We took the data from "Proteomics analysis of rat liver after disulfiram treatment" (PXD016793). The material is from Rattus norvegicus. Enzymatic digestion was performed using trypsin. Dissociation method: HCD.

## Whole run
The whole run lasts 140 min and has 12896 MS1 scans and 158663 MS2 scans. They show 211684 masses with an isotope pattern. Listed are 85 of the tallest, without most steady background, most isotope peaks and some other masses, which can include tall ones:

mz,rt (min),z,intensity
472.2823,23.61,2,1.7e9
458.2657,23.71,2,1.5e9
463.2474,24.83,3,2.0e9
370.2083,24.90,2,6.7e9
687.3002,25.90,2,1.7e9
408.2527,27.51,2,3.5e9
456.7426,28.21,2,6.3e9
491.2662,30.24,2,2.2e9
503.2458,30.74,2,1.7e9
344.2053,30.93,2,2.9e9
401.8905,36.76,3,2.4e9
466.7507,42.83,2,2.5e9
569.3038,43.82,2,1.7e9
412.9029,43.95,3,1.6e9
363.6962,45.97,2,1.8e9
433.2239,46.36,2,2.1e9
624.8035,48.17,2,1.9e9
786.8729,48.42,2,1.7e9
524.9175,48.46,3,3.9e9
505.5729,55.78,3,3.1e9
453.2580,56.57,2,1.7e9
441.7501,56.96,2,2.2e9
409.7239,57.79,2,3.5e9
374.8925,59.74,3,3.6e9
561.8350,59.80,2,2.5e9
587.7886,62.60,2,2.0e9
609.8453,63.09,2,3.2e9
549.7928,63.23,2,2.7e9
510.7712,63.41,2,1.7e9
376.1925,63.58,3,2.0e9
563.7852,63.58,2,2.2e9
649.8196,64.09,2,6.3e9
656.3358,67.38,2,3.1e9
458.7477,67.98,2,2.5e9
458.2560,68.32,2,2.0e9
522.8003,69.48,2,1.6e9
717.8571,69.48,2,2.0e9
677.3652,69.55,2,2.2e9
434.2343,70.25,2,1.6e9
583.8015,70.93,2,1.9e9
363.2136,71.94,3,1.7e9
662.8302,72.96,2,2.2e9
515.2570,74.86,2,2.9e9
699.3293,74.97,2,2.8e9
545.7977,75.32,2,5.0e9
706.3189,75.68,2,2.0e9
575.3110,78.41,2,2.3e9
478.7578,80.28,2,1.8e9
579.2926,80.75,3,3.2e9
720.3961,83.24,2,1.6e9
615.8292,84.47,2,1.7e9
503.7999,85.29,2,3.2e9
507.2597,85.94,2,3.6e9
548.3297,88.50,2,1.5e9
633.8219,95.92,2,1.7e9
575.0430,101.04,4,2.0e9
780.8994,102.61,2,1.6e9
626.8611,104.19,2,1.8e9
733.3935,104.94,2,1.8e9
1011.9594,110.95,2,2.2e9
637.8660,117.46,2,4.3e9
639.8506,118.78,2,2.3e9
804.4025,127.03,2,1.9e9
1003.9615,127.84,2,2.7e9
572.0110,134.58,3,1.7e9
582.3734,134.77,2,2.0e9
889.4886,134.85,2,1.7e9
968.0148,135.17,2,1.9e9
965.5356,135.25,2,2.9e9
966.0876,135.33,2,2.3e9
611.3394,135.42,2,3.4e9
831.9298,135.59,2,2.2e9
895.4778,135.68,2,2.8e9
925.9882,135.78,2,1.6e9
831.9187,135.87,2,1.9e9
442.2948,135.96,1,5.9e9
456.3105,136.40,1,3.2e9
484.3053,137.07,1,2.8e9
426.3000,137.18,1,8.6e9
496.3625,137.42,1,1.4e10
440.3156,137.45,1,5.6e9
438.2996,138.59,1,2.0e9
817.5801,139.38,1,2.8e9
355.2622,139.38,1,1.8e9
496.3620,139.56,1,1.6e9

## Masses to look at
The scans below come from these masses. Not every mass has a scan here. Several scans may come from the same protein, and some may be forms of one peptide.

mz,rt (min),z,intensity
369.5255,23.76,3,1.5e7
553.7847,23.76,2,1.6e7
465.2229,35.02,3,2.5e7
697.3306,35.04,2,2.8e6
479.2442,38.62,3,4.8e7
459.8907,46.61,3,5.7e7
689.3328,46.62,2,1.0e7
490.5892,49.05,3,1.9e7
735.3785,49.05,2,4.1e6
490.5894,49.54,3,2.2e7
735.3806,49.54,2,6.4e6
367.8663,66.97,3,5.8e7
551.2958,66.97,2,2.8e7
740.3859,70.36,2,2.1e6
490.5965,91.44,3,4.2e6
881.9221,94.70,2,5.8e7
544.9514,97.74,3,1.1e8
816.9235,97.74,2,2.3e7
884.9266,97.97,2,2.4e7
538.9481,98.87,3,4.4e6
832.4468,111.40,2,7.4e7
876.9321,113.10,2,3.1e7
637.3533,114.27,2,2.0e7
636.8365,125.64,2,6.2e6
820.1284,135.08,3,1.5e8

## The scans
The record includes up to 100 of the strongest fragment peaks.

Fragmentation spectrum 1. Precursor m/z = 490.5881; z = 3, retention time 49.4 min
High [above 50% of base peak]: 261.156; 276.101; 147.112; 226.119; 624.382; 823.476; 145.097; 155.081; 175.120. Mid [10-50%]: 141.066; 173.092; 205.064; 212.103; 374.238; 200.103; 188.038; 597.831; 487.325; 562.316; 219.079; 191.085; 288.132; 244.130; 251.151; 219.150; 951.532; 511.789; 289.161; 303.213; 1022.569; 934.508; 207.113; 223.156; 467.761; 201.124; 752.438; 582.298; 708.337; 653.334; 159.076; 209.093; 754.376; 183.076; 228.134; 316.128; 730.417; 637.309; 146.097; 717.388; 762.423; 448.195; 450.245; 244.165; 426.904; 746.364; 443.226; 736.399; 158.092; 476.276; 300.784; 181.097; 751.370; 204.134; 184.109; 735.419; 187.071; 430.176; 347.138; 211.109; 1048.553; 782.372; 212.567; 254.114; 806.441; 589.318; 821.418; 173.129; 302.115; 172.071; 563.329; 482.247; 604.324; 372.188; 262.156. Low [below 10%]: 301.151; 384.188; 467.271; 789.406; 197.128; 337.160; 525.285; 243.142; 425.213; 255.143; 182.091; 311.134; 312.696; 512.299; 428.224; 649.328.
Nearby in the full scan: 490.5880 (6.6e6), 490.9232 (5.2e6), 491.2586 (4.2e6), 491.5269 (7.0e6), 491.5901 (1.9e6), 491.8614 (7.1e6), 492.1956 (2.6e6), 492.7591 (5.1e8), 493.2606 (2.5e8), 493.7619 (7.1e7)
Interpreted peaks:
147.112 y1 +K
261.156 y2 +N
374.238 y3 +L
487.325 y4 +L
244.165 y4 2+
624.382 y5 +H
312.696 y5 2+
752.438 y6 +Q
823.476 y7 +A
951.532 y8 +Q
476.276 y8 2+
1022.569 y9 +A
511.789 y9 2+
562.316 y10 2+ +T
597.831 y11 2+ +A
276.101 b3 +AGM[+15.9949]
347.138 b4 +A
243.142 y2-H2O
244.130 y2-NH3
735.419 y6-NH3
806.441 y7-NH3
934.508 y8-NH3
467.761 y8-NH3 2+
589.318 y11-NH3 2+
212.103 b3-CH4SO
384.188 b5-CH4SO
430.176 b5-H2O
782.372 b9-CH4SO
301.151 internal TAQ
337.160 internal AQH
372.188 internal ATAQ
450.245 internal AQHL
Sequences that fit:
1. AGM[+15.9949]ATAQAQHLLNK (almost certain)
Protein: Glutathione S-transferase kappa 1 (Gstk1, P24473)

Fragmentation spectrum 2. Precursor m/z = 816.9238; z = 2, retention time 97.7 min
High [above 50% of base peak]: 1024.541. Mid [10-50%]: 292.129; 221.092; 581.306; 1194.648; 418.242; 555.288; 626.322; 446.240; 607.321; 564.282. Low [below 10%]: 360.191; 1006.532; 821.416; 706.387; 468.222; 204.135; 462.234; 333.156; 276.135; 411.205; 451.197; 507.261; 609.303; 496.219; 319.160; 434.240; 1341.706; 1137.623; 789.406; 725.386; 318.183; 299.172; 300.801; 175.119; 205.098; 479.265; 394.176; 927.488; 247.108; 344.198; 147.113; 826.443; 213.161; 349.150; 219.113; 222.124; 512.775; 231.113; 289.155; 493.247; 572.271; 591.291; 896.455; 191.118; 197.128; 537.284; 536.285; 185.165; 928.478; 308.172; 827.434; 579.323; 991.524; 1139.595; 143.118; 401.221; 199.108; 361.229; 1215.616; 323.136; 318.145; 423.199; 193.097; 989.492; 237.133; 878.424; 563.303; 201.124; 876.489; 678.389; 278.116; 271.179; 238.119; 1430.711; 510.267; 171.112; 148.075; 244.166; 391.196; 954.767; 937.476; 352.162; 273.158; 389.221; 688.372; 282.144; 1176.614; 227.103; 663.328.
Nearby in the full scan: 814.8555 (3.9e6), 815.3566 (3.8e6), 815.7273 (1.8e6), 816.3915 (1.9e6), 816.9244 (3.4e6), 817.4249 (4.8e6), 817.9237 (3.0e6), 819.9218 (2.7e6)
Interpreted peaks:
147.113 y1 +K
204.135 y2 +G
319.160 y3 +D
555.288 y5 +HV
626.322 y6 +A
725.386 y7 +V
826.443 y8 +T
927.488 y9 +T
1024.541 y10 +P
512.775 y10 2+
1137.623 y11 +L
1194.648 y12 +G
1341.706 y13 +F
221.092 b2 +YG
292.129 b3 +A
496.219 b5 +FG
609.303 b6 +L
1215.616 b12
1006.532 y10-H2O
591.291 b6-H2O
193.097 a2
468.222 a5
581.306 a6
143.118 internal GL-CO
171.112 internal GL
191.118 internal AF-CO
199.108 internal PT
201.124 internal TV
205.098 internal FG
219.113 internal AF
237.133 internal HV
276.135 internal GAF
308.172 internal VAH
318.183 internal FGL
333.156 internal GAFG
352.162 internal HVD
389.221 internal AFGL
423.199 internal AHVD
607.321 internal PTTVAH
Sequences that fit:
1. YGAFGLPTTVAHVDGK (almost certain)
Protein: Glutathione S-transferase kappa 1 (Gstk1, P24473)

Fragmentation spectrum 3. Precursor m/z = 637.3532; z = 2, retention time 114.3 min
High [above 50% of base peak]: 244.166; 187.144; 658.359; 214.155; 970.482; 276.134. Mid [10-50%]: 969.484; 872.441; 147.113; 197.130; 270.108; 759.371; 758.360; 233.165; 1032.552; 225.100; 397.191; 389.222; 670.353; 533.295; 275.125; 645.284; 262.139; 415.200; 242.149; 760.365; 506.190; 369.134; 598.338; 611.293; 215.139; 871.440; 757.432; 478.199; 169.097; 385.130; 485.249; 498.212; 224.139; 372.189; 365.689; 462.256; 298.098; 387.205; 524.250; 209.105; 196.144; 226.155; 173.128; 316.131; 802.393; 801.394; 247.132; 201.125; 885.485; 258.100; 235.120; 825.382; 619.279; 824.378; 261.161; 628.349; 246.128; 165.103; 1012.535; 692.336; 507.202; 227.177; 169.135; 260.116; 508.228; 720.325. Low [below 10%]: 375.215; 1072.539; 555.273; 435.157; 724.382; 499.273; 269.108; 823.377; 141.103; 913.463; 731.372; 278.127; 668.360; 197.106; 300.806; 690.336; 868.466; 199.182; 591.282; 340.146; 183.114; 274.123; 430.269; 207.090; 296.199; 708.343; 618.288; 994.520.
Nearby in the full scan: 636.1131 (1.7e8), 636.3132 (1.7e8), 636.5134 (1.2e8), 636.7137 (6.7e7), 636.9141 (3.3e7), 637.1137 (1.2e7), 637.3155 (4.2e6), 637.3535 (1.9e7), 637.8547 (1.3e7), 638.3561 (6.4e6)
Interpreted peaks:
147.113 y1 +K
244.166 y2 +P
430.269 y4 +SV
658.359 y6 +PM
757.432 y7 +V
885.485 y8 +Q
1032.552 y9 +F
242.149 b2 +QL
389.222 b3 +F
226.155 y2-H2O
868.466 y8-NH3
224.139 b2-H2O
372.189 b3-NH3
598.338 b5-H2O
913.463 b8-H2O
1012.535 b9-H2O
214.155 a2
628.349 p-H2O 2+
316.131 internal PMS
415.200 internal VPMS
Sequences that fit:
1. QLFQVPMSVPK (almost certain)
Protein: Glutathione S-transferase kappa 1 (Gstk1, P24473)

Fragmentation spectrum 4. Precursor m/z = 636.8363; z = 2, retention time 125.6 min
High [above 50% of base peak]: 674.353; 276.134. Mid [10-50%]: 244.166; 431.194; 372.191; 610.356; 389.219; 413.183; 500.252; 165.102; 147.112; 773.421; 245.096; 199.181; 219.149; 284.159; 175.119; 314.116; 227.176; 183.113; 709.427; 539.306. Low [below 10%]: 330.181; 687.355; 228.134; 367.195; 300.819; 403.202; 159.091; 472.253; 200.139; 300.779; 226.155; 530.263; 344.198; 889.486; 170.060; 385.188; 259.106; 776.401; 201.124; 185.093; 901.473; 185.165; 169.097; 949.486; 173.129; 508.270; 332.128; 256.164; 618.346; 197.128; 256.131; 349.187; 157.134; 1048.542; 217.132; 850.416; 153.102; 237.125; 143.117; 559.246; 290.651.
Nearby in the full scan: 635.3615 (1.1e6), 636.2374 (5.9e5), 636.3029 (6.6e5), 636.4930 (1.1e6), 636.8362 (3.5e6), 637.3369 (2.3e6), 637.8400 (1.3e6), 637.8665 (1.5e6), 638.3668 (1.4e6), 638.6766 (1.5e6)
Interpreted peaks:
147.112 y1 +K
244.166 y2 +P
674.353 y6
773.421 y7 +V
901.473 y8 +Q
1048.542 y9 +F
372.191 b3 +[-17.0265]-QLF
500.252 b4 +Q
226.155 y2-H2O
610.356 y6-CH4SO
709.427 y7-CH4SO
197.128 a2
344.198 a3
472.253 a4
284.159 internal SVP
314.116 internal PM[+15.9949]S-H2O
332.128 internal PM[+15.9949]S
389.219 internal LFQ
431.194 internal VPM[+15.9949]S
Sequences that fit:
1. [-17.0265]-QLFQVPM[+15.9949]SVPK (almost certain)
Protein: Glutathione S-transferase kappa 1 (Gstk1, P24473)

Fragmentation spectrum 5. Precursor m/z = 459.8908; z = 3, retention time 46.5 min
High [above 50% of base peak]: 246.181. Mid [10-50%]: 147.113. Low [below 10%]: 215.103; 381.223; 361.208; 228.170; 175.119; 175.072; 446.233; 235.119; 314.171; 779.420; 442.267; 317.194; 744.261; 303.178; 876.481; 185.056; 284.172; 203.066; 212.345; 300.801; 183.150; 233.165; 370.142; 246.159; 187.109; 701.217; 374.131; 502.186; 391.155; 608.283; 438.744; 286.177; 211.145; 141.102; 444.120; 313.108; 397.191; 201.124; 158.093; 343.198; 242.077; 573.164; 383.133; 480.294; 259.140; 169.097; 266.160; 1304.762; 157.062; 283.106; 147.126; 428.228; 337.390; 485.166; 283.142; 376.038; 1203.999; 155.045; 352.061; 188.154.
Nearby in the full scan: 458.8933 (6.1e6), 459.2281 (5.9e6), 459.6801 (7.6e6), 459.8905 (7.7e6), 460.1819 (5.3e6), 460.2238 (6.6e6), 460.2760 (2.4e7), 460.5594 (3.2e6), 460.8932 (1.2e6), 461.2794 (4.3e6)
Interpreted peaks:
147.113 y1 +K
284.172 y2 +H
381.223 y3 +P
480.294 y4 +V
779.420 y7 +PAM
876.481 y8 +P
438.744 y8 2+
203.066 b2 +DS
374.131 b4 +GN
502.186 b5 +Q
266.160 y2-H2O
185.056 b2-H2O
242.077 b3-H2O
485.166 b5-NH3
175.072 a2
397.191 internal PPAM
Sequences that fit:
1. DSGNQPPAMVPHK (almost certain)
Protein: Glutathione S-transferase kappa 1 (Gstk1, P24473)

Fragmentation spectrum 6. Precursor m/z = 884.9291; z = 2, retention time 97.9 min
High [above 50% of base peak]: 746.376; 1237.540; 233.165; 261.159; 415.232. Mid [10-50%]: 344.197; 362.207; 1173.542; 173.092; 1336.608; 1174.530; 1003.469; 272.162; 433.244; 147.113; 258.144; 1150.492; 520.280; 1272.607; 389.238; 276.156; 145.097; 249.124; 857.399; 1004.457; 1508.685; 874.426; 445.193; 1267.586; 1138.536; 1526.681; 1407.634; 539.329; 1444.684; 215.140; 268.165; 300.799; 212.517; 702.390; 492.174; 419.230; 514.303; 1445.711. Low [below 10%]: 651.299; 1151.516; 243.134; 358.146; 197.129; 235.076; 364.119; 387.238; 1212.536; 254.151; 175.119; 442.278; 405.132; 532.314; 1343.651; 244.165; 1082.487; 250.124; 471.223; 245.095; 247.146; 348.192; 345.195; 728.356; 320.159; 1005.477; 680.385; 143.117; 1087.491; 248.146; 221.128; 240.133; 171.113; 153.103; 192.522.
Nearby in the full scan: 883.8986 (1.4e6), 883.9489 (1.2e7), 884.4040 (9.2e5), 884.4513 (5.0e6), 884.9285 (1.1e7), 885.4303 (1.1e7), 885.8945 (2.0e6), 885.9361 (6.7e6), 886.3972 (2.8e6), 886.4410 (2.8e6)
Interpreted peaks:
147.113 y1 +K
276.156 y2 +E
389.238 y3 +L
520.280 y4 +M
746.376 y6 +PE
874.426 y7 +Q
1003.469 y8 +E
1150.492 y9 +M[+15.9949]
1237.540 y10 +S
1336.608 y11 +V
1407.634 y12 +A
1508.685 y13 +T
261.159 b2 +FL
362.207 b3 +T
433.244 b4 +A
532.314 b5 +V
258.144 y2-H2O
728.356 y6-H2O
857.399 y7-NH3
1173.542 y10-CH4SO
1272.607 y11-CH4SO
1343.651 y12-CH4SO
344.197 b3-H2O
415.232 b4-H2O
514.303 b5-H2O
1005.477 b9-H2O
233.165 a2
143.117 internal AV-CO
145.097 internal TA-CO
171.113 internal AV
173.092 internal TA
197.129 internal LT-H2O
215.140 internal LT
235.076 internal SM[+15.9949]
243.134 internal LE
254.151 internal TAV-H2O
272.162 internal TAV
364.119 internal SM[+15.9949]E
471.223 internal PEML
492.174 internal SM[+15.9949]EQ
Sequences that fit:
1. FLTAVSM[+15.9949]EQPEMLEK (almost certain)
Protein: Glutathione S-transferase kappa 1 (Gstk1, P24473)

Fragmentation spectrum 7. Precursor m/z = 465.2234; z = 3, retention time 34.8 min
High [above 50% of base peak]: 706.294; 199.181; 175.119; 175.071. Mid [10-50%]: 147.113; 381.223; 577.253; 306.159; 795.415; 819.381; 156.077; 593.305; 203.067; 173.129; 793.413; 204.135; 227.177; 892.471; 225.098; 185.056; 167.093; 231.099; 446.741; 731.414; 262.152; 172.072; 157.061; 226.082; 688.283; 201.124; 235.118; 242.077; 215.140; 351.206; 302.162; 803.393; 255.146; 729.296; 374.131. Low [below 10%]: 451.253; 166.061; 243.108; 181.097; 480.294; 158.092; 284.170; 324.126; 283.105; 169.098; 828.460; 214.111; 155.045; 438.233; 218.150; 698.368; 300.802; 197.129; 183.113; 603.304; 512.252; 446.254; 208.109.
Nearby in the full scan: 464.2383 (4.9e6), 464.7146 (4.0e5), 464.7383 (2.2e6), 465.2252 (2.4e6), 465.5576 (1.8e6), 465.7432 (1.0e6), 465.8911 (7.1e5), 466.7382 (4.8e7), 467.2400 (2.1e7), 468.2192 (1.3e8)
Against scan 5, this peptide measures about 16.00 Da heavier. Recurring here: that scan's b2, b4, y1, y2, y3 and y4. Shifted by that mass, divided by the ion's charge: scan 5's y7 to 795.415, y8 to 892.471, y8 2+ to 446.741.
Interpreted peaks:
147.113 y1 +K
284.170 y2 +H
381.223 y3 +P
480.294 y4 +V
698.368 y6 +AM[+15.9949]
795.415 y7 +P
892.471 y8 +P
446.741 y8 2+
203.067 b2 +DS
374.131 b4 +GN
438.233 y8-NH3 2+
185.056 b2-H2O
242.077 b3-H2O
175.071 a2
512.252 internal PPAM[+15.9949]V
Sequences that fit:
1. DSGNQPPAM[+15.9949]VPHK (almost certain)
Protein: Glutathione S-transferase kappa 1 (Gstk1, P24473)

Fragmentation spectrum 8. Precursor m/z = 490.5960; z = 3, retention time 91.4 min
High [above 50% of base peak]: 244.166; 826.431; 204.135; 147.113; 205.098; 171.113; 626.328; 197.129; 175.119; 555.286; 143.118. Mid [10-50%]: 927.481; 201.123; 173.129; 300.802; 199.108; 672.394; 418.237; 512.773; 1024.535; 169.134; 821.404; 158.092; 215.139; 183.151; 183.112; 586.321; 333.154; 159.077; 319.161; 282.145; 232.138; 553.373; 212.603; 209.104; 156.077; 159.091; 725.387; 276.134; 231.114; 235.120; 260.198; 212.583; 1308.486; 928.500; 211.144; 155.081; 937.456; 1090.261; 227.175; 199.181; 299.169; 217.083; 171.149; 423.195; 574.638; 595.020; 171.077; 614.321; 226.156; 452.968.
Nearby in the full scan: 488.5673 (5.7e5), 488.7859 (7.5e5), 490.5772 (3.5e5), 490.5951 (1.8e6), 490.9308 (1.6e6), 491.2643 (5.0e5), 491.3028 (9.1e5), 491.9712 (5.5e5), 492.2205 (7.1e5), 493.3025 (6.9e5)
Relative to scan 2, the neutral mass is about 163.07 Da lighter. Recurring here: that scan's y3, y5, y6, y7, y8, y9, y10 and y10 2+. Moved by the same mass: that scan's b5 to 333.154 (b4 here).
Interpreted peaks:
147.113 y1 +K
204.135 y2 +G
319.161 y3 +D
418.237 y4 +V
555.286 y5 +H
626.328 y6 +A
725.387 y7 +V
826.431 y8 +T
927.481 y9 +T
1024.535 y10 +P
512.773 y10 2+
276.134 b3 +GAF
333.154 b4 +G
423.195 internal AHVD
Sequences that fit:
1. GAFGLPTTVAHVDGK (almost certain)
Protein: Glutathione S-transferase kappa 1 (Gstk1, P24473)

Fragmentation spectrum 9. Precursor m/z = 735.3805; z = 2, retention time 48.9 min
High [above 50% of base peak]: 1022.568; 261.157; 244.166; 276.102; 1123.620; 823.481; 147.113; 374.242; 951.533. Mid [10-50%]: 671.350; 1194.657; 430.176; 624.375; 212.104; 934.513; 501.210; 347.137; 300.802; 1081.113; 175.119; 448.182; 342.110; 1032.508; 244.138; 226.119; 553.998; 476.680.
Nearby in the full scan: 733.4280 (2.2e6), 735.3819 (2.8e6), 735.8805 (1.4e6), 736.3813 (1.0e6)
The same neutral mass as scan 1, in a different charge state and at about the same time. Shared peaks include that scan's b4, y1, y2, y3, y5, y7, y8 and y9.
Interpreted peaks:
147.113 y1 +K
261.157 y2 +N
374.242 y3 +L
624.375 y5 +HL
823.481 y7 +AQ
951.533 y8 +Q
1022.568 y9 +A
1123.620 y10 +T
1194.657 y11 +A
671.350 y12 2+ +M[+15.9949]
276.102 b3 +AGM[+15.9949]
347.137 b4 +A
448.182 b5 +T
934.513 y8-NH3
212.104 b3-CH4SO
430.176 b5-H2O
501.210 b6-H2O
Sequences that fit:
1. AGM[+15.9949]ATAQAQHLLNK (almost certain)
Protein: Glutathione S-transferase kappa 1 (Gstk1, P24473)

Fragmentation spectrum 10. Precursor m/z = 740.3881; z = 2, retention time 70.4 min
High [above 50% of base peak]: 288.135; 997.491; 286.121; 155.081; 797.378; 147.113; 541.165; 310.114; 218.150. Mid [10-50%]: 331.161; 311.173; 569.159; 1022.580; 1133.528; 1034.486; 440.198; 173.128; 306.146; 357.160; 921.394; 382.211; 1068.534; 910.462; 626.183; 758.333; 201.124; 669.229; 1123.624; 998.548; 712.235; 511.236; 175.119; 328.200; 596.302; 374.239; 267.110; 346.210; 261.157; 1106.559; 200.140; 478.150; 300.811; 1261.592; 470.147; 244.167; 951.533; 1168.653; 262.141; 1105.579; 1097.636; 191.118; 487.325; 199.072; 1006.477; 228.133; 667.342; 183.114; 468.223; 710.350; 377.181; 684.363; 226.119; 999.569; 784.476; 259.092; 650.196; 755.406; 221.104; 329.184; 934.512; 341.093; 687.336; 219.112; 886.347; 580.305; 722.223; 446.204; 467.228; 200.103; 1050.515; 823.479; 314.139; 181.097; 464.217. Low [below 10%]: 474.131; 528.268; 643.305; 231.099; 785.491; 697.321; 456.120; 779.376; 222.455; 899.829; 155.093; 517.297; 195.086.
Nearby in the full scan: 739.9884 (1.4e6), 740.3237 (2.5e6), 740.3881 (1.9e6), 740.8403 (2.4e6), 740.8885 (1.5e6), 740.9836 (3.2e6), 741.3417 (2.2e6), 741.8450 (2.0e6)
Against scan 9, the neutral mass is about 10.02 Da heavier. Shared peaks include scan 9's y1, y2, y3, y7, y8, y9 and y10. Moved by the same mass: scan 9's b3 to 286.121, b4 to 357.160.
Interpreted peaks:
147.113 y1 +K
261.157 y2 +N
374.239 y3 +L
487.325 y4 +L
823.479 y7 +AQH
951.533 y8 +Q
1022.580 y9 +A
1123.624 y10 +T
155.081 b2 +[+26.0157]-AG
286.121 b3 +M
357.160 b4 +A
1106.559 b11
667.342 b13 2+ +LN
934.512 y8-NH3
440.198 b5-H2O
511.236 b6-H2O
Sequences that fit:
1. [+26.0157]-AGMATAQAQHLLNK (highly likely)
Protein: Glutathione S-transferase kappa 1 (Gstk1, P24473)

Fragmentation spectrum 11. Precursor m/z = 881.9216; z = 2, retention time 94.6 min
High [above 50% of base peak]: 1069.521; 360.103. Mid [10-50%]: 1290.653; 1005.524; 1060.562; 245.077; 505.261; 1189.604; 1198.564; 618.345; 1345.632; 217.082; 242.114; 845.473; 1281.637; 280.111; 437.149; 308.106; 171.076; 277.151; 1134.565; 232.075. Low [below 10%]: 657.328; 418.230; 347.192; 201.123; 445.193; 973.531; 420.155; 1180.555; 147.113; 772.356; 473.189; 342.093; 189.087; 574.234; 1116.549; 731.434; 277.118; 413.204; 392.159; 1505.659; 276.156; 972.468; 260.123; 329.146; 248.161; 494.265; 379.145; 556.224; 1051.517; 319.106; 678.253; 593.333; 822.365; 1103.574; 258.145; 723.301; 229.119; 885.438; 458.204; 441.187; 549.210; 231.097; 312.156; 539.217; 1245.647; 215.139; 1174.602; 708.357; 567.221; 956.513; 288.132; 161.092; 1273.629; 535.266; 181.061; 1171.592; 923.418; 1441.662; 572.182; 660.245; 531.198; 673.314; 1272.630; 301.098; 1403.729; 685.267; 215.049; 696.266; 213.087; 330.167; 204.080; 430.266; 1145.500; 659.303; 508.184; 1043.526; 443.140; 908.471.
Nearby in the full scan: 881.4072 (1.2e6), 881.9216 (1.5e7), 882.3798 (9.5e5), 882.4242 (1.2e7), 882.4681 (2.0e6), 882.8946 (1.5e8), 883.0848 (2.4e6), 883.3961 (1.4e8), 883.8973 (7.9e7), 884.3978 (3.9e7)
Interpreted peaks:
147.113 y1 +K
276.156 y2 +E
347.192 y3 +A
418.230 y4 +A
505.261 y5 +S
618.345 y6 +L
731.434 y7 +I
845.473 y8 +N
973.531 y9 +Q
1060.562 y10 +S
1189.604 y11 +E
1290.653 y12 +T
1403.729 y13 +I
245.077 b2 +DE
360.103 b3 +D
473.189 b4 +I
574.234 b5 +T
1145.500 b10
258.145 y2-H2O
330.167 y3-NH3
956.513 y9-NH3
1171.592 y11-H2O
1273.629 y12-NH3
342.093 b3-H2O
556.224 b5-H2O
685.267 b6-H2O
217.082 a2
445.193 a4
201.123 internal LS
213.087 internal TE-H2O
215.139 internal IT
229.119 internal DI
231.097 internal TE
Sequences that fit:
1. DEDITESQNILSAAEK (almost certain)
Protein: Glutathione S-transferase kappa 1 (Gstk1, P24473)
Likely co-fragmented peptide: TSAC[+57.0215]FEPSLDYM[+15.9949]VTK (2+, m/z 882.89): b2 189.087, y2 248.161, b3 260.123, b4 420.155, y4 494.265, b5 567.221, y5 657.328, b6 696.266, y6 772.356, y7 885.438, y8 972.468, y9 1069.521, y10 1198.564, y11 1345.632, y12 1505.659

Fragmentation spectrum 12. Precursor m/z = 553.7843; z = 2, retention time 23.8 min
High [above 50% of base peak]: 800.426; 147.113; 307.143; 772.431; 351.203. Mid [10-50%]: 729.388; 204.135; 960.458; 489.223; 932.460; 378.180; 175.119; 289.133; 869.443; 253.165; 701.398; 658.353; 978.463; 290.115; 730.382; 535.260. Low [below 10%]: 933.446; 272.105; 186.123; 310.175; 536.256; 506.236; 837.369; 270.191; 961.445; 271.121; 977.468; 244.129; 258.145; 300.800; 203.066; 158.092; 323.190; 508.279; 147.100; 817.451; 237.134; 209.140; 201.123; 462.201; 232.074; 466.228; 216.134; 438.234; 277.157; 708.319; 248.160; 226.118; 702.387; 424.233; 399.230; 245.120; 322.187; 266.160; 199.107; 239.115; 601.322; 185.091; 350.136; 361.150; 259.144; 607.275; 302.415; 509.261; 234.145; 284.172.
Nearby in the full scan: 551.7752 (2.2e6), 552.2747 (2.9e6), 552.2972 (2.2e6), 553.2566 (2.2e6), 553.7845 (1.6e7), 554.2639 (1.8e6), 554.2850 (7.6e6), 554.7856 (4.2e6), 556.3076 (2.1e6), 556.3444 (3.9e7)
Interpreted peaks:
147.113 y1 +K
307.143 y2 +C[+57.0215]
378.180 y3 +A
506.236 y5 +GA
837.369 y8 +ETT
270.191 b2 +LR
399.230 b3 +E
601.322 b5 +TT
658.353 b6 +G
729.388 b7 +A
800.426 b8 +A
960.458 b9 +C[+57.0215]
289.133 y2-H2O
290.115 y2-NH3
361.150 y3-NH3
253.165 b2-NH3
772.431 a8
932.460 a9
232.074 internal AC[+57.0215]
Sequences that fit:
1. LRETTGAAC[+57.0215]K (almost certain)
Protein: Glutathione S-transferase kappa 1 (Gstk1, P24473)

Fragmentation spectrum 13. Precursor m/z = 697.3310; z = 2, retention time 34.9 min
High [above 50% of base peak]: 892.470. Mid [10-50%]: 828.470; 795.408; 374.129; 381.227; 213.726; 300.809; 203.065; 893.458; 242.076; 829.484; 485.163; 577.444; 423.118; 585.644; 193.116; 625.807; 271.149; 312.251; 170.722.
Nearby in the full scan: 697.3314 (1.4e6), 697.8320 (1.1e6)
The same neutral mass as scan 7, at another charge and at about the same time. Recurring here: scan 7's b2, b4, y3, y7 and y8.
Interpreted peaks:
381.227 y3 +PHK
795.408 y7
892.470 y8 +P
203.065 b2 +DS
374.129 b4 +GN
828.470 y8-CH4SO
242.076 b3-H2O
485.163 b5-NH3
Sequences that fit:
1. DSGNQPPAM[+15.9949]VPHK (highly likely)
Protein: Glutathione S-transferase kappa 1 (Gstk1, P24473)

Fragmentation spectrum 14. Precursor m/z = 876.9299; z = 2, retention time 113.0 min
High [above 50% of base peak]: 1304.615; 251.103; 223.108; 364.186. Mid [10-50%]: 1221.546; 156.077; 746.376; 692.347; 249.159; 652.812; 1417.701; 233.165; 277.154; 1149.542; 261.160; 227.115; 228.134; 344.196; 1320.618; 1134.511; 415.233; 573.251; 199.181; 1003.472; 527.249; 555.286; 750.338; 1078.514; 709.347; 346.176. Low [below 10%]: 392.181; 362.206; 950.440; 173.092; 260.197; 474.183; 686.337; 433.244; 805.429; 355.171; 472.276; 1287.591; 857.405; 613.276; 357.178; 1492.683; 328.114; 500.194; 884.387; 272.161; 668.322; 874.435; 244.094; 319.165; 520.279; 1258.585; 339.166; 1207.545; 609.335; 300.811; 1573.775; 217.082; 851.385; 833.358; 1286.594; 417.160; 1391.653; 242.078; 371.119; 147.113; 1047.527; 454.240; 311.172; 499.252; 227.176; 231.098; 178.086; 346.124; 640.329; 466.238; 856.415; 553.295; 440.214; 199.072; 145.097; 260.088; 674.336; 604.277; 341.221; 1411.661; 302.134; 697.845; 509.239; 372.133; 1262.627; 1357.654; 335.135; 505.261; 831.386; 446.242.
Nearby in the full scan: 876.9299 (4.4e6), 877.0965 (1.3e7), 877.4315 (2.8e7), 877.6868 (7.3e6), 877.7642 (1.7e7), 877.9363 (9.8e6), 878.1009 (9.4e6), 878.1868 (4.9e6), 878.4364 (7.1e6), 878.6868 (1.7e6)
Relative to scan 6, this peptide measures about 16.00 Da lighter. Recurring here: scan 6's b2, b3, b4, y1, y4, y6, y7 and y8. Moved by the same mass: that scan's y9 to 1134.511, y10 to 1221.546, y11 to 1320.618, y12 to 1391.653, y13 to 1492.683.
Interpreted peaks:
147.113 y1 +K
520.279 y4 +MLE
746.376 y6 +PE
874.435 y7 +Q
1003.472 y8 +E
1134.511 y9 +M
1221.546 y10 +S
1320.618 y11 +V
1391.653 y12 +A
1492.683 y13 +T
261.160 b2 +FL
362.206 b3 +T
433.244 b4 +A
856.415 y7-H2O
857.405 y7-NH3
344.196 b3-H2O
415.233 b4-H2O
233.165 a2
272.161 internal TAV
Sequences that fit:
1. FLTAVSMEQPEMLEK (almost certain)
Protein: Glutathione S-transferase kappa 1 (Gstk1, P24473)

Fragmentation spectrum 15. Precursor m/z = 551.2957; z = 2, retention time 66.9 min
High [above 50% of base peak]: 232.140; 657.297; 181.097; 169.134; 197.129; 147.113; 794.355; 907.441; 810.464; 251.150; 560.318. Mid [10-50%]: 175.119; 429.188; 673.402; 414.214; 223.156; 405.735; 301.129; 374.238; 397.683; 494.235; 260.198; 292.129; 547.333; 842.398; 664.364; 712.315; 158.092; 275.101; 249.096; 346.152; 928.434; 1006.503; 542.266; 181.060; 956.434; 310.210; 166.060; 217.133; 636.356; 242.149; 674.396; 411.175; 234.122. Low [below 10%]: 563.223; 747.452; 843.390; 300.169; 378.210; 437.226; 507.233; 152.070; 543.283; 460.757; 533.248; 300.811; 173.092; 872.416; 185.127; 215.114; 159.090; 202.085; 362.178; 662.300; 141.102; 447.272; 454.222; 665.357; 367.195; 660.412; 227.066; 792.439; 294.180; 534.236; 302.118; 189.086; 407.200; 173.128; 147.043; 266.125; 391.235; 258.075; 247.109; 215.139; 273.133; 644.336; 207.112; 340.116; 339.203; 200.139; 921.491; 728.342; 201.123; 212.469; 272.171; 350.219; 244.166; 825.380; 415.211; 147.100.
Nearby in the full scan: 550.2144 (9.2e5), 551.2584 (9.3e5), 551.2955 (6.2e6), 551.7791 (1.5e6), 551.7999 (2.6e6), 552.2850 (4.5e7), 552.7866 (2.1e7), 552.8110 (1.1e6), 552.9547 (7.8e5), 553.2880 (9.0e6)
Interpreted peaks:
147.113 y1 +K
260.198 y2 +I
374.238 y3 +N
560.318 y4 +W
673.402 y5 +L
810.464 y6 +H
405.735 y6 2+
292.129 b2 +YQ
429.188 b3 +H
542.266 b4 +L
728.342 b5 +W
842.398 b6 +N
543.283 y4-NH3
921.491 y7-NH3
275.101 b2-NH3
411.175 b3-H2O
825.380 b6-NH3
414.214 internal LWN
437.226 internal HLW
159.090 imm W
Sequences that fit:
1. YQHLWNIK (almost certain)
Protein: Glutathione S-transferase kappa 1 (Gstk1, P24473)

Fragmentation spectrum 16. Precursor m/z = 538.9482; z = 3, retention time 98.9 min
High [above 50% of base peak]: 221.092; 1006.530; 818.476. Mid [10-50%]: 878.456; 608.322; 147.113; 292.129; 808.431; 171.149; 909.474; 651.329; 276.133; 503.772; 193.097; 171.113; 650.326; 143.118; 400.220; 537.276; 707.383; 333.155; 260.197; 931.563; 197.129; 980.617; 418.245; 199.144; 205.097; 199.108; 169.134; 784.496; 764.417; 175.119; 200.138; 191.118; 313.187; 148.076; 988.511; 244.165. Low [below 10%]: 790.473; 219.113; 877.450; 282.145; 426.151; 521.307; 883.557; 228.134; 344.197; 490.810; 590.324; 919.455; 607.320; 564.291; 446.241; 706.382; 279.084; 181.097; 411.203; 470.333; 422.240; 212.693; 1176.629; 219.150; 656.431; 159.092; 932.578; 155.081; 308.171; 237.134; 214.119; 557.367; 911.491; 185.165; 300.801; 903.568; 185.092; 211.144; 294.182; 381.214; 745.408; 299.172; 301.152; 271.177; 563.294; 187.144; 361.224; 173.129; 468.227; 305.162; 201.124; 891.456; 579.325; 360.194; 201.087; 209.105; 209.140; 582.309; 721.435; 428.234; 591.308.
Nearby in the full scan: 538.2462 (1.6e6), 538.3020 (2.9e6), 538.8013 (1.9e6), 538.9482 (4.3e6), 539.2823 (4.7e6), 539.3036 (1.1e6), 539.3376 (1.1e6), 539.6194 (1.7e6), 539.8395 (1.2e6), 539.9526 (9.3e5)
Against scan 2, the neutral mass is about 18.01 Da lighter. Recurring here: scan 2's b2, b3 and y1. Moved by the same mass: that scan's y3 to 301.152, y5 to 537.276, y6 to 608.322, y7 to 707.383, y8 to 808.431.
Interpreted peaks:
147.113 y1 +K
301.152 y3 +D[-18.0106]G
400.220 y4 +V
537.276 y5 +H
608.322 y6 +A
707.383 y7 +V
808.431 y8 +T
909.474 y9 +T
1006.530 y10 +P
503.772 y10 2+
1176.629 y12 +GL
221.092 b2 +YG
292.129 b3 +A
891.456 y9-H2O
446.241 y9-H2O 2+
988.511 y10-H2O
193.097 a2
276.133 internal GAF
308.171 internal VAH
333.155 internal GAFG
607.320 internal PTTVAH
Sequences that fit:
1. YGAFGLPTTVAHVD[-18.0106]GK (highly likely)
Protein: Glutathione S-transferase kappa 1 (Gstk1, P24473)

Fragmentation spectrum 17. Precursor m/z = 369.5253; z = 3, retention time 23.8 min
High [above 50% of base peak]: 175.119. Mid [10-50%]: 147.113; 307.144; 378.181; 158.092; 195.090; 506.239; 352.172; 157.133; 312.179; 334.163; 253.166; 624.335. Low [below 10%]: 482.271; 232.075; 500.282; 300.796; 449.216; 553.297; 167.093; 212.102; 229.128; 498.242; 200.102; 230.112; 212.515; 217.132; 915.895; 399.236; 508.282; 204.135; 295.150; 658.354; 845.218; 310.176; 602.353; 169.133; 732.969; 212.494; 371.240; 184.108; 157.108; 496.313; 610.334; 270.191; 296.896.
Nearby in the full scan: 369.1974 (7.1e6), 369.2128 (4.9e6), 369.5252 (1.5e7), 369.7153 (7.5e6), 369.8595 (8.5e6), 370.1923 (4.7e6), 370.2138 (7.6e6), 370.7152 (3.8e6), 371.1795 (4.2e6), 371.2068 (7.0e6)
The same neutral mass as scan 12, at another charge and at about the same time. Shared peaks include scan 12's b2, b3, b6, y1, y2, y3 and y5.
Interpreted peaks:
147.113 y1 +K
307.144 y2 +C[+57.0215]
378.181 y3 +A
449.216 y4 +A
506.239 y5 +G
270.191 b2 +LR
399.236 b3 +E
500.282 b4 +T
658.354 b6 +TG
253.166 b2-NH3
482.271 b4-H2O
371.240 a3
200.102 internal GAA
212.102 internal TGA-H2O
230.112 internal TGA
Sequences that fit:
1. LRETTGAAC[+57.0215]K (almost certain)
Protein: Glutathione S-transferase kappa 1 (Gstk1, P24473)

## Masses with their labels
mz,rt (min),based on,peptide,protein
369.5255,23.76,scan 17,LRETTGAAC[+57.0215]K,Gstk1
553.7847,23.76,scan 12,LRETTGAAC[+57.0215]K,Gstk1
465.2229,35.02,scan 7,DSGNQPPAM[+15.9949]VPHK,Gstk1
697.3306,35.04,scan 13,DSGNQPPAM[+15.9949]VPHK,Gstk1
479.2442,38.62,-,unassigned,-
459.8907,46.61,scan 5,DSGNQPPAMVPHK,Gstk1
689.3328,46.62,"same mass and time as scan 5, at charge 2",DSGNQPPAMVPHK,Gstk1
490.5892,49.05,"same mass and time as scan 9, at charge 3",AGM[+15.9949]ATAQAQHLLNK,Gstk1
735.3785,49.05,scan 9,AGM[+15.9949]ATAQAQHLLNK,Gstk1
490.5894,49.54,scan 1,AGM[+15.9949]ATAQAQHLLNK,Gstk1
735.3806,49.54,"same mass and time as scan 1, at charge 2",AGM[+15.9949]ATAQAQHLLNK,Gstk1
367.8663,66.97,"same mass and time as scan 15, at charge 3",YQHLWNIK,Gstk1
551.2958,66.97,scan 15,YQHLWNIK,Gstk1
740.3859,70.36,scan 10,[+26.0157]-AGMATAQAQHLLNK,Gstk1
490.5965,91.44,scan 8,GAFGLPTTVAHVDGK,Gstk1
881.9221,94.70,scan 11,DEDITESQNILSAAEK,Gstk1
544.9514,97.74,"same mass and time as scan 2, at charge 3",YGAFGLPTTVAHVDGK,Gstk1
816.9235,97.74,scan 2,YGAFGLPTTVAHVDGK,Gstk1
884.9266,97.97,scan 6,FLTAVSM[+15.9949]EQPEMLEK,Gstk1
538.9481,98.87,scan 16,YGAFGLPTTVAHVD[-18.0106]GK,Gstk1
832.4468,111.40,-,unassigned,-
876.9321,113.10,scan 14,FLTAVSMEQPEMLEK,Gstk1
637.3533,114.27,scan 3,QLFQVPMSVPK,Gstk1
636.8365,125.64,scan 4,[-17.0265]-QLFQVPM[+15.9949]SVPK,Gstk1
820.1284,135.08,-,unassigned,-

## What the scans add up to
- Scans 1, 2, 3, 4, 5, 6, 7, 8, 9, 10, 11, 12, 13, 14, 15, 16 and 17: 9 peptides of Glutathione S-transferase kappa 1 (Gstk1, P24473). These scans cover residues 29-36, 50-62, 75-85, 102-116, 129-158 and 168-193 of its 226 residues.